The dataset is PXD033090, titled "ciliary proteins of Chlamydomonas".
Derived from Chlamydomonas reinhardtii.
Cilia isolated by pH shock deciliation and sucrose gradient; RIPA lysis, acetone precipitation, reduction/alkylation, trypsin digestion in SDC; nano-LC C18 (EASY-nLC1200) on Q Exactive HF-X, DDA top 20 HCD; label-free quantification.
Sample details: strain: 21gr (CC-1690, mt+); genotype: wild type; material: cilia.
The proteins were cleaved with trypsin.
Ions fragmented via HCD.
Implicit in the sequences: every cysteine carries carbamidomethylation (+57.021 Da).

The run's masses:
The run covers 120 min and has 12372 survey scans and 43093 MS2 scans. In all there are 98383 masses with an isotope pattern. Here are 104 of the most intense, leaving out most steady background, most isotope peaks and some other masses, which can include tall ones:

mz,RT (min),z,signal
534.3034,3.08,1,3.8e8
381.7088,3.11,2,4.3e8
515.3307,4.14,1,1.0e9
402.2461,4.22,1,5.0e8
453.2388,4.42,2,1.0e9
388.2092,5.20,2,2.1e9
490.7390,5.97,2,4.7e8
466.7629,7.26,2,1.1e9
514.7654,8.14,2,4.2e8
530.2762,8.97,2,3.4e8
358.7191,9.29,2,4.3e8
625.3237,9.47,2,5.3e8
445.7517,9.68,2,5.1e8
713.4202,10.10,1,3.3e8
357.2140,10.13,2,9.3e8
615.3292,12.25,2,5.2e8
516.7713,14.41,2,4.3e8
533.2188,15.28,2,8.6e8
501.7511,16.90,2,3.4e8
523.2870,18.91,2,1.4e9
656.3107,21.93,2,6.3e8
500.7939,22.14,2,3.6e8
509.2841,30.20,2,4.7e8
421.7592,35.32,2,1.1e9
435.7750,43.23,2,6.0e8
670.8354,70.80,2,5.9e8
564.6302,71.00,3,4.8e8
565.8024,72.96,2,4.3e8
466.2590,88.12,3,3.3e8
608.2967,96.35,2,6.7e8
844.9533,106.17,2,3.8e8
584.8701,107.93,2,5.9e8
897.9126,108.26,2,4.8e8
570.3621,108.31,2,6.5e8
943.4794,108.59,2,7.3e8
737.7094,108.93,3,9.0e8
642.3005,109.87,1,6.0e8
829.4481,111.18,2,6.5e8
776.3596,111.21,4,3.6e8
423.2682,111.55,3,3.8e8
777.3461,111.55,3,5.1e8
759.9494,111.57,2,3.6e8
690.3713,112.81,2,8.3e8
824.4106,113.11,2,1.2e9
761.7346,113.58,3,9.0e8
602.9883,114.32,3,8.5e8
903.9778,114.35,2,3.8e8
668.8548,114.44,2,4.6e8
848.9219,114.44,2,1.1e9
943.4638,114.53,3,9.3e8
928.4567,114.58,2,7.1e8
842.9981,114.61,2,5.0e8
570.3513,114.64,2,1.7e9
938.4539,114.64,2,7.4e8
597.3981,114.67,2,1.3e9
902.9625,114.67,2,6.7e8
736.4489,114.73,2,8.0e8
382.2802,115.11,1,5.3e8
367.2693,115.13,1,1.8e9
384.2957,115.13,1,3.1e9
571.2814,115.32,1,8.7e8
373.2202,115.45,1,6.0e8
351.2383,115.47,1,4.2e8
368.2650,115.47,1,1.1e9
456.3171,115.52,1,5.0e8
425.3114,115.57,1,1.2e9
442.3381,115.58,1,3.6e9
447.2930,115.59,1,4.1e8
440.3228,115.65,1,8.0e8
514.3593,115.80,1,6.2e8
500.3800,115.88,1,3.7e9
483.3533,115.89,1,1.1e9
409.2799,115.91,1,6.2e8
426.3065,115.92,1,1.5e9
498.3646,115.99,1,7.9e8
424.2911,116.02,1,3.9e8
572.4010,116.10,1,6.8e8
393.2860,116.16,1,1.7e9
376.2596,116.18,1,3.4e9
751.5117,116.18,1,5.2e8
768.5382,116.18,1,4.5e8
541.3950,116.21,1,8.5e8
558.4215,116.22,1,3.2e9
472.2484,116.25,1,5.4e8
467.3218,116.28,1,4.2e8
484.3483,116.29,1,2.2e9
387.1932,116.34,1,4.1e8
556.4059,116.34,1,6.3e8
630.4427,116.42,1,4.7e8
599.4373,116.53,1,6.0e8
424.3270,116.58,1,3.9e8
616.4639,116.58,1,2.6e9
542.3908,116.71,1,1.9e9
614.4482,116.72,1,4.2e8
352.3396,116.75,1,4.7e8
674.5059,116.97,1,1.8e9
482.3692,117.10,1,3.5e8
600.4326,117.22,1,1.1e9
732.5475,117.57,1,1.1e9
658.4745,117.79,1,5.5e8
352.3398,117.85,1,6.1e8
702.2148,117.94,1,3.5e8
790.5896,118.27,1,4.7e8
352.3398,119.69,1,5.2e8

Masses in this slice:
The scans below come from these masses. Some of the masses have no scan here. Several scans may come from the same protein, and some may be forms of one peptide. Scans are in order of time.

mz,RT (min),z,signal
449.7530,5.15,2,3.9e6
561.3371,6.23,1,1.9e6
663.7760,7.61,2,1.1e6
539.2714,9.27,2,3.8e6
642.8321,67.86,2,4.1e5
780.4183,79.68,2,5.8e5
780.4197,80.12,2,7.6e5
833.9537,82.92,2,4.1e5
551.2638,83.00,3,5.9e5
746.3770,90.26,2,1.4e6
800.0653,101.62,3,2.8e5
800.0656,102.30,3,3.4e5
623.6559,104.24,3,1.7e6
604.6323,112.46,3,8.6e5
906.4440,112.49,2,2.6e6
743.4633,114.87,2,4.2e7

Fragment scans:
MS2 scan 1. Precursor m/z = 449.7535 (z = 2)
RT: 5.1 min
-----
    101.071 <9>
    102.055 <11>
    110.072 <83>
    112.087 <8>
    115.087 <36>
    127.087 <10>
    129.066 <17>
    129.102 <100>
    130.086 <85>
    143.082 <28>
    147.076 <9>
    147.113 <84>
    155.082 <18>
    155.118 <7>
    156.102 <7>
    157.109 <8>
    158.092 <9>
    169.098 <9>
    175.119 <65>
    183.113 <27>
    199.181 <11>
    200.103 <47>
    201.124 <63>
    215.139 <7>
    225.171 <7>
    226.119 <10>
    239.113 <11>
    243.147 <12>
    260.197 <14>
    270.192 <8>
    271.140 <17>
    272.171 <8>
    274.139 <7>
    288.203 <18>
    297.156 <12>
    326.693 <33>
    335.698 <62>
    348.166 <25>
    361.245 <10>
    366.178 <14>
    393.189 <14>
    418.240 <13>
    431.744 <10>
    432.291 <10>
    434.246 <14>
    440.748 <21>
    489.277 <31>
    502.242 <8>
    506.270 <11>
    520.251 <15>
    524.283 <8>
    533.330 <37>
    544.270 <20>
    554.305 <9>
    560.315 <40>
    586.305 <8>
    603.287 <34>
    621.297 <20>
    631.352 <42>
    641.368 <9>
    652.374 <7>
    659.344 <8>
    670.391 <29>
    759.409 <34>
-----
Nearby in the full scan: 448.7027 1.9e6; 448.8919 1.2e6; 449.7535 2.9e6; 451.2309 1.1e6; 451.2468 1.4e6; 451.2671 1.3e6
Rank 1: EVHTATIK (high)
From: Uncharacterized protein (CHLRE_12g508100v5, A8IK96)
Annotation:
* 102.06 = a1
* 110.07 = H immonium
* 129.10 = y1-H2O
* 130.09 = y1-NH3
* 147.11 = y1
* 201.12 = a2
* 215.14 = int TI
* 239.11 = int HT
* 260.20 = y2
* 274.14 = int TAT
* 326.69 = y6-H2O++
* 335.70 = y6++
* 348.17 = b3-H2O
* 361.25 = y3
* 366.18 = b3
* 440.75 = precursor-H2O++
* 520.25 = b5-H2O
* 533.33 = y5
* 621.30 = b6-H2O
* 652.37 = y6-H2O
* 670.39 = y6

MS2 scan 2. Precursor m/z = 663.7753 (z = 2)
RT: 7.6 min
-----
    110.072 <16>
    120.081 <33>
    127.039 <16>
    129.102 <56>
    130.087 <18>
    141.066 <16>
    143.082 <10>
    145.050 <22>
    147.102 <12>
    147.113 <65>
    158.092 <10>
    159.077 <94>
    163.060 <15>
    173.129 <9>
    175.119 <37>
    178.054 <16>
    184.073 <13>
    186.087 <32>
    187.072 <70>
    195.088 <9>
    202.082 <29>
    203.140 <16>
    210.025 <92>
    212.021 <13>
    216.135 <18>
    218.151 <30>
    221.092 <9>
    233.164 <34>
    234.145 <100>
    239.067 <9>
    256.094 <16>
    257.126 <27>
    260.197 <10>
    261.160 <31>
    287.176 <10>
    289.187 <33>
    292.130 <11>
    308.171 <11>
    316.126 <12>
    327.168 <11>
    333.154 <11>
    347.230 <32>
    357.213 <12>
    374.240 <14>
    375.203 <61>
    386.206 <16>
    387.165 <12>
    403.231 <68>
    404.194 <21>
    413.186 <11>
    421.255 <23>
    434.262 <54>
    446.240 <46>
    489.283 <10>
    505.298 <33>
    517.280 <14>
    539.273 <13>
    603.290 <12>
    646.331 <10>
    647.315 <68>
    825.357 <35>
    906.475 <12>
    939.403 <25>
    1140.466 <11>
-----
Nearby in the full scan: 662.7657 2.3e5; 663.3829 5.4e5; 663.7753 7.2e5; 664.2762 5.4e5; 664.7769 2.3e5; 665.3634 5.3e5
Rank 1: DASNNCCASLSK (high)
From: Pherophorin domain-containing protein (CHLRE_02g094450v5, A0A2K3E1H8)
Annotation:
* 129.10 = y1-H2O
* 130.09 = y1-NH3
* 147.11 = y1
* 159.08 = a2
* 187.07 = b2
* 216.14 = y2-H2O
* 234.15 = y2
* 256.09 = b3-H2O
* 316.13 = int SNN
* 347.23 = y3
* 387.17 = int ASNN
* 413.19 = y7++
* 434.26 = y4
* 505.30 = y5
* 647.32 = y6-H2O
* 825.36 = y7
* 939.40 = y8
* 1140.47 = y10

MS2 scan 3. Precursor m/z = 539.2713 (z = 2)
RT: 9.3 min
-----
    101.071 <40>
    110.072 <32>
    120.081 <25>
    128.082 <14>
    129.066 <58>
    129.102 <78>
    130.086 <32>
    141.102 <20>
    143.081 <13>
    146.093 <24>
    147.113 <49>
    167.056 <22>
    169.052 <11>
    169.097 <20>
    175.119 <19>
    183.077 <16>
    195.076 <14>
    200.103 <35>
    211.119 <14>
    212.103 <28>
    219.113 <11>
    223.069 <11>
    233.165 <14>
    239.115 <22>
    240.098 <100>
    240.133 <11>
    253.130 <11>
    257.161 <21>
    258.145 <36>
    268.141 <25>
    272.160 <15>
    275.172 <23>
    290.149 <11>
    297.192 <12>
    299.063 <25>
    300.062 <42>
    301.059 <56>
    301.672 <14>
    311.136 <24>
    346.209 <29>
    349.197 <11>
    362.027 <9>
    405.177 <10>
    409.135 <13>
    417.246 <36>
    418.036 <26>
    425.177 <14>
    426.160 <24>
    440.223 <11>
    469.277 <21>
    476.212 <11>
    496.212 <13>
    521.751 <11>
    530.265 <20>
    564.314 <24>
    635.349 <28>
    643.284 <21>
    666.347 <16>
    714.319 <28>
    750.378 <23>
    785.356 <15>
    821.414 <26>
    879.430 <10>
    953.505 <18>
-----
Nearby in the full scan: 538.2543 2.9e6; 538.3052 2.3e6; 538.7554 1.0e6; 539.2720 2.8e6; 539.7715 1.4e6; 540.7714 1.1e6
Rank 1: QQADAFAAQK (high)
From: Trichohyalin-plectin-homology domain-containing protein (CHLRE_14g629200v5, A8IUX7)
Annotation:
* 101.07 = a1
* 120.08 = F immonium
* 129.10 = y1-H2O
* 130.09 = y1-NH3
* 143.08 = int AA
* 147.11 = y1
* 200.10 = int QA
* 219.11 = int AF
* 239.12 = b2-H2O
* 240.10 = b2-NH3
* 257.16 = y2-H2O
* 258.15 = y2-NH3
* 275.17 = y2
* 290.15 = int AFA
* 311.14 = b3-NH3
* 346.21 = y3
* 405.18 = int ADAF
* 417.25 = y4
* 425.18 = b4-H2O
* 426.16 = b4-NH3
* 496.21 = b5-H2O
* 530.27 = precursor-H2O++
* 564.31 = y5
* 635.35 = y6
* 643.28 = b6-H2O
* 714.32 = b7-H2O
* 750.38 = y7
* 785.36 = b8-H2O
* 821.41 = y8

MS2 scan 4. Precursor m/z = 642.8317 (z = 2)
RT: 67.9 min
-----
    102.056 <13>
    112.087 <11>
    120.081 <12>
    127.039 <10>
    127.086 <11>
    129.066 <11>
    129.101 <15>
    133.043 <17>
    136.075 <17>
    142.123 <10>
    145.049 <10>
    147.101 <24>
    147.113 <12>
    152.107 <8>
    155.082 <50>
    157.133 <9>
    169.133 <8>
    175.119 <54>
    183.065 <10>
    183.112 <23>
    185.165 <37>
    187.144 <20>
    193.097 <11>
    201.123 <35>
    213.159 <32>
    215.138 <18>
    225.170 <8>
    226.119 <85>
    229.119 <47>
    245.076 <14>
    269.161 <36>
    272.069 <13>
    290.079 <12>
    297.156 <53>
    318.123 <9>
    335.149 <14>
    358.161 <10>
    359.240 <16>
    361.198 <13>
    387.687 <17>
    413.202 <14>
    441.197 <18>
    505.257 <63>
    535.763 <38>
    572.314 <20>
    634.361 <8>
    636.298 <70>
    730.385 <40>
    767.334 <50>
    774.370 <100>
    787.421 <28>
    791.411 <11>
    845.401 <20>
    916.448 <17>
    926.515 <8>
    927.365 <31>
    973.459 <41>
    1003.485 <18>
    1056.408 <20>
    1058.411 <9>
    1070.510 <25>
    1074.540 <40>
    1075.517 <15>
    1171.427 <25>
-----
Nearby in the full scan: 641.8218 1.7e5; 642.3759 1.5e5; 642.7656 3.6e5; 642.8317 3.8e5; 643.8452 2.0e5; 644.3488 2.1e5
Rank 1: LTPGAAPCGVWR (high)
From: Pherophorin domain-containing protein (CHLRE_02g094450v5, A0A2K3E1H8)
Annotation:
* 112.09 = R-NH3 immonium
* 133.04 = C(cam) immonium
* 175.12 = y1
* 187.14 = a2
* 215.14 = b2
* 226.12 = int PGA
* 297.16 = int PGAA
* 361.20 = y2
* 387.69 = y6++
* 535.76 = y10++
* 774.37 = y6
* 845.40 = y7
* 916.45 = y8
* 973.46 = y9
* 1070.51 = y10
Further peaks fit a co-eluting peptide: LDECMMGLCR, 2+, precursor 642.77. Ions: b2 229.12, y2 335.15, b3 358.16, y4 505.26, y5 636.30, y6 767.33, y7 927.37, y8 1056.41, y9 1171.43

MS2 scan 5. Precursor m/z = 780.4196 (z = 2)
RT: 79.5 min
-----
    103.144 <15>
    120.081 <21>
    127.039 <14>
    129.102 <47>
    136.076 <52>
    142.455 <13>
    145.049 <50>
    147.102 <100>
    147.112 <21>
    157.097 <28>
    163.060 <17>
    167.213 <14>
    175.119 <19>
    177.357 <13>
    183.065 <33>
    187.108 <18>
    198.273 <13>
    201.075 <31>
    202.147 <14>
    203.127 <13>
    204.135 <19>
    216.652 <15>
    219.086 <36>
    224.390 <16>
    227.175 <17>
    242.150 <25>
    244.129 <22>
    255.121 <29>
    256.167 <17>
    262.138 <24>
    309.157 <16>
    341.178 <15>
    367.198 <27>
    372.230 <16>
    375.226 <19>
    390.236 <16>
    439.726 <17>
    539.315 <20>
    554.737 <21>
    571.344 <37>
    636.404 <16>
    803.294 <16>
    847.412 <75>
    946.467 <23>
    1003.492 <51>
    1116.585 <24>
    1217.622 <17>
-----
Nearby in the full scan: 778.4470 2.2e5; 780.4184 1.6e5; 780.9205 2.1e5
Rank 1: VGVSTLGVGAQSEIDK (high)
From: Uncharacterized protein (CHLRE_12g508100v5, A8IK96)
Annotation:
* 129.10 = a2
* 147.11 = y1
* 157.10 = b2
* 244.13 = y2-H2O
* 256.17 = b3
* 262.14 = y2
* 375.23 = y3
* 539.32 = b6-H2O
* 847.41 = y8
* 946.47 = y9
* 1003.49 = y10
* 1116.59 = y11
* 1217.62 = y12

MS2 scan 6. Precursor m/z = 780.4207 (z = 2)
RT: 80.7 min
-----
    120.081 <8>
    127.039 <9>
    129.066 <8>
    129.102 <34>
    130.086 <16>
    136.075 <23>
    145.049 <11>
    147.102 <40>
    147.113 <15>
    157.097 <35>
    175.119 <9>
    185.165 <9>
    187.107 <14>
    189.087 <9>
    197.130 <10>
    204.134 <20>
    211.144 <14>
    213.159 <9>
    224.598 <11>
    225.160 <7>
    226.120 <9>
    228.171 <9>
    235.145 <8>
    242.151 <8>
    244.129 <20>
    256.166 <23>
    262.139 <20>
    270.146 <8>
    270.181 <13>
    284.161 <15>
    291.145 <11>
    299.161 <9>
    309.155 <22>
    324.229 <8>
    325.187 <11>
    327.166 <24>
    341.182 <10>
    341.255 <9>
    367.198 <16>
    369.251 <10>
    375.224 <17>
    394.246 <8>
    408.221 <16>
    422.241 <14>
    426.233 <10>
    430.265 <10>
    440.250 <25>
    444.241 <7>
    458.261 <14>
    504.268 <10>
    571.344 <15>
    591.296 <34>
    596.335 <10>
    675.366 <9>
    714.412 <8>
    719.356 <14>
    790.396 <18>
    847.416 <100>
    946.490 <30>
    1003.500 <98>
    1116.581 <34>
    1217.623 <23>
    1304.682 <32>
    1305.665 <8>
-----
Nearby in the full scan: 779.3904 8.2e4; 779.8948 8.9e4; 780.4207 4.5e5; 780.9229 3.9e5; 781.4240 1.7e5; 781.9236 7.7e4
Same precursor as scan 5. Recurring here: that scan's b3, y1, y2, y3, y8, y10, y11 and y12.
Rank 1: VGVSTLGVGAQSEIDK (high)
From: Uncharacterized protein (CHLRE_12g508100v5, A8IK96)
Annotation:
* 129.07 = int GA
* 129.10 = a2
* 130.09 = y1-NH3
* 147.11 = y1
* 157.10 = b2
* 187.11 = int VS
* 189.09 = int ST
* 228.17 = a3
* 244.13 = y2-H2O
* 256.17 = b3
* 262.14 = y2
* 270.18 = int LGV
* 325.19 = b4-H2O
* 375.22 = y3
* 426.23 = b5-H2O
* 444.24 = b5
* 504.27 = y4
* 591.30 = y5
* 596.34 = b7-H2O
* 719.36 = y6
* 790.40 = y7
* 847.42 = y8
* 946.49 = y9
* 1003.50 = y10
* 1116.58 = y11
* 1217.62 = y12
* 1304.68 = y13

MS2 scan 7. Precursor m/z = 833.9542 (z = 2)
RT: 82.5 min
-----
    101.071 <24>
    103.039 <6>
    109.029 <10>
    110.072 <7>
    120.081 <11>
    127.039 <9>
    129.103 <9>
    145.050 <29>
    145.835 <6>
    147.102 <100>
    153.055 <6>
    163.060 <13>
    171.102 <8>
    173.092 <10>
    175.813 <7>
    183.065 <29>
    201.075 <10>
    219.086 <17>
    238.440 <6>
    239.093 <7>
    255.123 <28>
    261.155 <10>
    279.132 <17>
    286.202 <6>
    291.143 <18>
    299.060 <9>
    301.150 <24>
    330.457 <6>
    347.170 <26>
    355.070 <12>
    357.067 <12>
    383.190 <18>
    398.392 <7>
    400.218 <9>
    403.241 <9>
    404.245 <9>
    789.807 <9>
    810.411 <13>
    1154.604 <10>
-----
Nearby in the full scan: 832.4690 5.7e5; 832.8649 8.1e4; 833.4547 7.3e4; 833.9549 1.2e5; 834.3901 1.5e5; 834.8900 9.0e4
Rank 1: TAQVLTNKPAFSFGGK via the M+1 peak (fairly high)
From: Uncharacterized protein (CHLRE_12g508100v5, A8IK96)
Annotation:
* 101.07 = Q immonium
* 120.08 = F immonium
* 129.10 = y1-H2O
* 173.09 = b2
* 261.16 = y3
* 301.15 = b3
* 383.19 = b4-NH3
* 400.22 = b4
* 810.41 = y8

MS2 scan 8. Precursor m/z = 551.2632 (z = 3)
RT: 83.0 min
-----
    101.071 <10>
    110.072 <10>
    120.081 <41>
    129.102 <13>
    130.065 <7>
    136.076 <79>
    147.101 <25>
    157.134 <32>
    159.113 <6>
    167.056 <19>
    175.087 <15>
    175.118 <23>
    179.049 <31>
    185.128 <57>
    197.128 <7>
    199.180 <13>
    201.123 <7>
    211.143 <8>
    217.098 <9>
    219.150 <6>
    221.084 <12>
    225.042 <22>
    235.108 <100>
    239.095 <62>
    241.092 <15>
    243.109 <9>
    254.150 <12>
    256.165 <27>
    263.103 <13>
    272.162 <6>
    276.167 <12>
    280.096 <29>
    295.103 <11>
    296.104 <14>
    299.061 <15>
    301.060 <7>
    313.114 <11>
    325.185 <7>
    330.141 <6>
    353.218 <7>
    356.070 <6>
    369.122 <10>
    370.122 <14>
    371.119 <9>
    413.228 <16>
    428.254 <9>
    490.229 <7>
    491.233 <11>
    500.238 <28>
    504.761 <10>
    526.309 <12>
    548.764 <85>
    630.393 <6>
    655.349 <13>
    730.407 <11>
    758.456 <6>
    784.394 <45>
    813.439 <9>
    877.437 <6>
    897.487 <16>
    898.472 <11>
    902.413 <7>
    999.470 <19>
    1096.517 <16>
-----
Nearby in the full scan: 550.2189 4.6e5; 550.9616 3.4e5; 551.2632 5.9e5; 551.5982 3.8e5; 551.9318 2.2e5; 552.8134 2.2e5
Rank 1: DFYSNQIEELHTR (high)
From: Trichohyalin-plectin-homology domain-containing protein (CHLRE_14g629200v5, A8IUX7)
Annotation:
* 101.07 = Q immonium
* 110.07 = H immonium
* 120.08 = F immonium
* 136.08 = Y immonium
* 175.12 = y1
* 235.11 = a2
* 263.10 = b2
* 276.17 = y2
* 330.14 = int SNQ
* 413.23 = y3
* 500.24 = int QIEE
* 504.76 = y8-NH3++
* 526.31 = y4
* 655.35 = y5
* 784.39 = y6
* 897.49 = y7
Further peaks fit a co-eluting peptide: LAALSVPPSMTHAAER, 3+, precursor 550.96. Ions: b2 185.13, b3 256.17, y8 902.41, y9 999.47, y10 1096.52

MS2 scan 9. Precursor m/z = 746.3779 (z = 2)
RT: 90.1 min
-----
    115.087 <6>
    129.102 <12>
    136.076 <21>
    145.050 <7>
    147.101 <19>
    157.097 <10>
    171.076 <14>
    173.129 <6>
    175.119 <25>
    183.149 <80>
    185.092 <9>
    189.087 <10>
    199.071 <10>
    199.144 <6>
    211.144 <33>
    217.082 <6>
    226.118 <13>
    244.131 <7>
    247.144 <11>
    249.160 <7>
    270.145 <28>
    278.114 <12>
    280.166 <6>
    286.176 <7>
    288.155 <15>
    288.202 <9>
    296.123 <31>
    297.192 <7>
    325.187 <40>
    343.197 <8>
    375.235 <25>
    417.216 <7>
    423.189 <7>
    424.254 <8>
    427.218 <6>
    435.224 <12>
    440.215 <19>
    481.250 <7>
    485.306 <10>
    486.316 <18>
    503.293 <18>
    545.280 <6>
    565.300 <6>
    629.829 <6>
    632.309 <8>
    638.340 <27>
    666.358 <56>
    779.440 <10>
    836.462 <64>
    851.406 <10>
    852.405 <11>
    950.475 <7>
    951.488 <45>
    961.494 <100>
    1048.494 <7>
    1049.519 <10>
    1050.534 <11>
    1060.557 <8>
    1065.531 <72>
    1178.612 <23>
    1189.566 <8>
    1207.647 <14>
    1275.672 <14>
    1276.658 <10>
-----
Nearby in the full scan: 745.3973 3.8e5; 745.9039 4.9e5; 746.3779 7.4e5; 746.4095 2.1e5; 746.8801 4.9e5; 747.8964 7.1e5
Rank 1: ESPLNDGIYQSIR (high)
From: Trichohyalin-plectin-homology domain-containing protein (CHLRE_14g629200v5, A8IUX7)
Annotation:
* 136.08 = Y immonium
* 157.10 = int SP-CO
* 175.12 = y1
* 183.15 = int PL-CO
* 185.09 = int SP
* 189.09 = a2
* 199.07 = b2-H2O
* 211.14 = int PL
* 217.08 = b2
* 288.20 = y2
* 296.12 = b3-H2O
* 325.19 = int PLN
* 375.24 = y3
* 427.22 = b4
* 440.22 = int PLND
* 503.29 = y4
* 629.83 = y11-NH3++
* 638.34 = y11++
* 666.36 = y5
* 779.44 = y6
* 836.46 = y7
* 951.49 = y8
* 1065.53 = y9
* 1178.61 = y10
* 1275.67 = y11

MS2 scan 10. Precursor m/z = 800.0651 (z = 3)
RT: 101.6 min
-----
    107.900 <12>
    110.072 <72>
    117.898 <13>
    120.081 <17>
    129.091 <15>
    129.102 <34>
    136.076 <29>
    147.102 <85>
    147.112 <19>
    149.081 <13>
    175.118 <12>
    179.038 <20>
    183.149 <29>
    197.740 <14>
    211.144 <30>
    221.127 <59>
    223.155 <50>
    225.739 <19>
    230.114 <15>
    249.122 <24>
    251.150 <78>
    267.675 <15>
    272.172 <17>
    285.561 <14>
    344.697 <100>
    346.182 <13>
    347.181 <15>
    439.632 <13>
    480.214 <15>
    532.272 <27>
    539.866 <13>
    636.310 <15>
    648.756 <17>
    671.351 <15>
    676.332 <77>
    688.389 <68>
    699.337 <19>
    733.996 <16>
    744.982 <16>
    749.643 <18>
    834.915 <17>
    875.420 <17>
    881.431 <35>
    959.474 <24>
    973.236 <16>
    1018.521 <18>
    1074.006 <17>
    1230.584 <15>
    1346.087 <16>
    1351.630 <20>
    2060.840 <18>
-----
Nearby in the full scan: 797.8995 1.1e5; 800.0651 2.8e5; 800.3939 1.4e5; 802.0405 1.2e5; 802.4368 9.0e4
Rank 1: HLNN(+0.98)GVPGPGAYGVPYDPYRPR via the M+1 peak (fairly high)
From: Uncharacterized protein (CHLRE_12g508100v5, A8IK96)
Annotation:
* 110.07 = H immonium
* 136.08 = Y immonium
* 175.12 = y1
* 223.16 = a2
* 251.15 = b2
* 272.17 = y2
* 344.70 = y5++
* 347.18 = b3-H2O
* 480.21 = b4
* 532.27 = y8++
* 636.31 = b6
* 671.35 = y5-NH3
* 688.39 = y5
* 881.43 = y16++
* 959.47 = y18++
* 1074.01 = y20++

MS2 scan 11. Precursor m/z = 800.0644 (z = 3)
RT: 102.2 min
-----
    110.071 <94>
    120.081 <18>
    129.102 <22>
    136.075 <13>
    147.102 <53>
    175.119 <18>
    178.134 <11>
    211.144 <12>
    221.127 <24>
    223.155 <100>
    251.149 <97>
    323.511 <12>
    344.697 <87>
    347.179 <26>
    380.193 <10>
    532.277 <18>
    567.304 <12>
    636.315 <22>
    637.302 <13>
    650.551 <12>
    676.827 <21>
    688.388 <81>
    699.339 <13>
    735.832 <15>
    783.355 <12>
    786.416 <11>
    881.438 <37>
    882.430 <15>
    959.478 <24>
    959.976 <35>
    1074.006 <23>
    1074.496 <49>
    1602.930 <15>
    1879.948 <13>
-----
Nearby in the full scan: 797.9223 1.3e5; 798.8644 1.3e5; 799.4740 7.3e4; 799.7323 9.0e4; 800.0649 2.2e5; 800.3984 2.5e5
Rank 1: HLNN(+0.98)GVPGPGAYGVPYDPYRPR via the M+1 peak (medium) / HLN(+0.98)NGVPGPGAYGVPYDPYRPR via the M+1 peak (very low)
From: Uncharacterized protein (CHLRE_12g508100v5, A8IK96)
Annotation, taking the likeliest candidate:
* 110.07 = H immonium
* 136.08 = Y immonium
* 175.12 = y1
* 223.16 = a2
* 251.15 = b2
* 344.70 = y5++
* 347.18 = b3-H2O
* 380.19 = int PGPGA
* 532.28 = y8++
* 636.32 = b6
* 688.39 = y5
* 881.44 = y16++
* 959.48 = y18++
* 959.98 = y18++ M+1
* 1074.01 = y20++

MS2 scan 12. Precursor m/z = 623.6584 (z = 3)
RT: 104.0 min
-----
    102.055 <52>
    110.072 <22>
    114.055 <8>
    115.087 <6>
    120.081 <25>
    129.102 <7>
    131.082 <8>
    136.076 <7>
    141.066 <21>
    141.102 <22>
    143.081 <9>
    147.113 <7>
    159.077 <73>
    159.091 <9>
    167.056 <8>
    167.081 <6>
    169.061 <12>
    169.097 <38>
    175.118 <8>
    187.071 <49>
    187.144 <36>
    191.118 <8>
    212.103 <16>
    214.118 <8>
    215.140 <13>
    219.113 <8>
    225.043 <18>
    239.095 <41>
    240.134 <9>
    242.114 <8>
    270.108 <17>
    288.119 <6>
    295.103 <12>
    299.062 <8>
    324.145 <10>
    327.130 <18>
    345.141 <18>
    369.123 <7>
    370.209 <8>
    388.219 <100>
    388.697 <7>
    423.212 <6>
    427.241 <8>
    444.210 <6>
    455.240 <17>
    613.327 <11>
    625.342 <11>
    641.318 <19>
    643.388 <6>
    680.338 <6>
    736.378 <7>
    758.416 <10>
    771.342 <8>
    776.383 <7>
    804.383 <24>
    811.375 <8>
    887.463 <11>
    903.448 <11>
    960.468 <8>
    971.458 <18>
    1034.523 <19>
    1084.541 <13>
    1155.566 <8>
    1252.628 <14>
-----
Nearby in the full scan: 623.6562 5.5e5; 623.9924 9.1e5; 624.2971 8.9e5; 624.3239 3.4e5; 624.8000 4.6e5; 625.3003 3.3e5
Rank 1: ASAPAISISWRPEDPGSK (low)
From: Uncharacterized protein (CHLRE_12g508100v5, A8IK96), if the peptide is right
Annotation:
* 102.06 = E immonium
* 129.10 = y1-H2O
* 131.08 = a2
* 141.07 = b2-H2O
* 147.11 = y1
* 159.08 = b2
* 159.09 = W immonium
* 212.10 = b3-H2O
* 240.13 = int APA
* 242.11 = int PGS
* 270.11 = int DPG
* 370.21 = y4-H2O
* 388.22 = y4
* 736.38 = y13++

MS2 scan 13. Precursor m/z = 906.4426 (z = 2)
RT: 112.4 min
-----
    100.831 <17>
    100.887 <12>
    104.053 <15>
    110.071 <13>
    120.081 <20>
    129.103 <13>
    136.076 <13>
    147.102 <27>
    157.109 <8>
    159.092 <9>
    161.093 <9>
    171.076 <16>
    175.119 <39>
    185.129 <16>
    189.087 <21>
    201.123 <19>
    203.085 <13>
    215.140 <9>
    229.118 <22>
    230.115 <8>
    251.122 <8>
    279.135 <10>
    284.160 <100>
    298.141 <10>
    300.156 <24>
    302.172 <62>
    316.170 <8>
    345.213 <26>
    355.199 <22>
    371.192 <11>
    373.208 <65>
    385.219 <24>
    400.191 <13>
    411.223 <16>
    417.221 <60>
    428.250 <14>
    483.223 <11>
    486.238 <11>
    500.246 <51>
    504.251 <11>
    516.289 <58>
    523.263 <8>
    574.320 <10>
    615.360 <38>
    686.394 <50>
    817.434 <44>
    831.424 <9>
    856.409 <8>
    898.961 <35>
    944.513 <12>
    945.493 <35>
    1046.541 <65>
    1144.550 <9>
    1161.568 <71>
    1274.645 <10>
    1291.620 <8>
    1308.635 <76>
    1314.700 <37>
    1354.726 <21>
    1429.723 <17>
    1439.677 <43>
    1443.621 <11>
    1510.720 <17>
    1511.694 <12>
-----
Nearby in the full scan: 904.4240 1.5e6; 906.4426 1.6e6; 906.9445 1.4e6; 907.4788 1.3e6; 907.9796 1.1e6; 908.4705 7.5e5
Rank 1: STLAMFDTQMAVVNQR (high)
From: Trichohyalin-plectin-homology domain-containing protein (CHLRE_14g629200v5, A8IUX7)
Annotation:
* 104.05 = M immonium
* 120.08 = F immonium
* 157.11 = y1-H2O
* 161.09 = a2
* 171.08 = b2-H2O
* 175.12 = y1
* 185.13 = int LA
* 189.09 = b2
* 203.09 = int AM
* 215.14 = int TL
* 230.12 = int TQ
* 284.16 = b3-H2O
* 302.17 = b3
* 316.17 = int LAM
* 345.21 = a4
* 355.20 = b4-H2O
* 373.21 = b4
* 400.19 = y3-NH3
* 417.22 = y3
* 486.24 = b5-H2O
* 504.25 = b5
* 516.29 = y4
* 615.36 = y5
* 686.39 = y6
* 817.43 = y7
* 945.49 = y8
* 1046.54 = y9
* 1144.55 = y10-NH3
* 1161.57 = y10
* 1291.62 = y11-NH3
* 1308.64 = y11
* 1439.68 = y12
* 1510.72 = y13

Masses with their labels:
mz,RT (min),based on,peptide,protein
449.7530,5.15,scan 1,EVHTATIK,Uncharacterized protein (A8IK96)
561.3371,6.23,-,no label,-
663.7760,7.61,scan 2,DASNNCCASLSK,Pherophorin domain-containing protein (A0A2K3E1H8)
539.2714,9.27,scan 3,QQADAFAAQK,Trichohyalin-plectin-homology domain-containing protein (A8IUX7)
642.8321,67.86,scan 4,LTPGAAPCGVWR,Pherophorin domain-containing protein (A0A2K3E1H8)
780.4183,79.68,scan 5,VGVSTLGVGAQSEIDK,Uncharacterized protein (A8IK96)
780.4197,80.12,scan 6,VGVSTLGVGAQSEIDK,Uncharacterized protein (A8IK96)
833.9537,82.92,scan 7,TAQVLTNKPAFSFGGK via the M+1 peak,Uncharacterized protein (A8IK96)
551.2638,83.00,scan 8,DFYSNQIEELHTR,Trichohyalin-plectin-homology domain-containing protein (A8IUX7)
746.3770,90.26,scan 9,ESPLNDGIYQSIR,Trichohyalin-plectin-homology domain-containing protein (A8IUX7)
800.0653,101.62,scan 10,HLNN(+0.98)GVPGPGAYGVPYDPYRPR via the M+1 peak,Uncharacterized protein (A8IK96)
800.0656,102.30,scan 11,HLNN(+0.98)GVPGPGAYGVPYDPYRPR via the M+1 peak (uncertain),Uncharacterized protein (A8IK96)
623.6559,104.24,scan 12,ASAPAISISWRPEDPGSK (uncertain),"Uncharacterized protein (A8IK96), if the peptide is right"
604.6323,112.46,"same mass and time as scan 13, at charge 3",STLAMFDTQMAVVNQR,Trichohyalin-plectin-homology domain-containing protein (A8IUX7)
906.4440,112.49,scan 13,STLAMFDTQMAVVNQR,Trichohyalin-plectin-homology domain-containing protein (A8IUX7)
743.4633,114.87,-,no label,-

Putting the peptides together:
- Scans 1, 5, 6, 7, 10 and 11: 4 peptides of Uncharacterized protein (CHLRE_12g508100v5, A8IK96). These scans cover residues 79-94, 155-162, 202-223 and 439-454 of its 463 residues. Scan 12 may belong here too.
- Scans 2 and 4: 2 peptides of Pherophorin domain-containing protein (CHLRE_02g094450v5, A0A2K3E1H8). These scans cover residues 109-120 and 614-625 of its 819 residues.
- Scans 3, 8, 9 and 13: 4 peptides of Trichohyalin-plectin-homology domain-containing protein (CHLRE_14g629200v5, A8IUX7). These scans cover residues 32-44, 188-203, 245-257 and 458-467 of its 522 residues.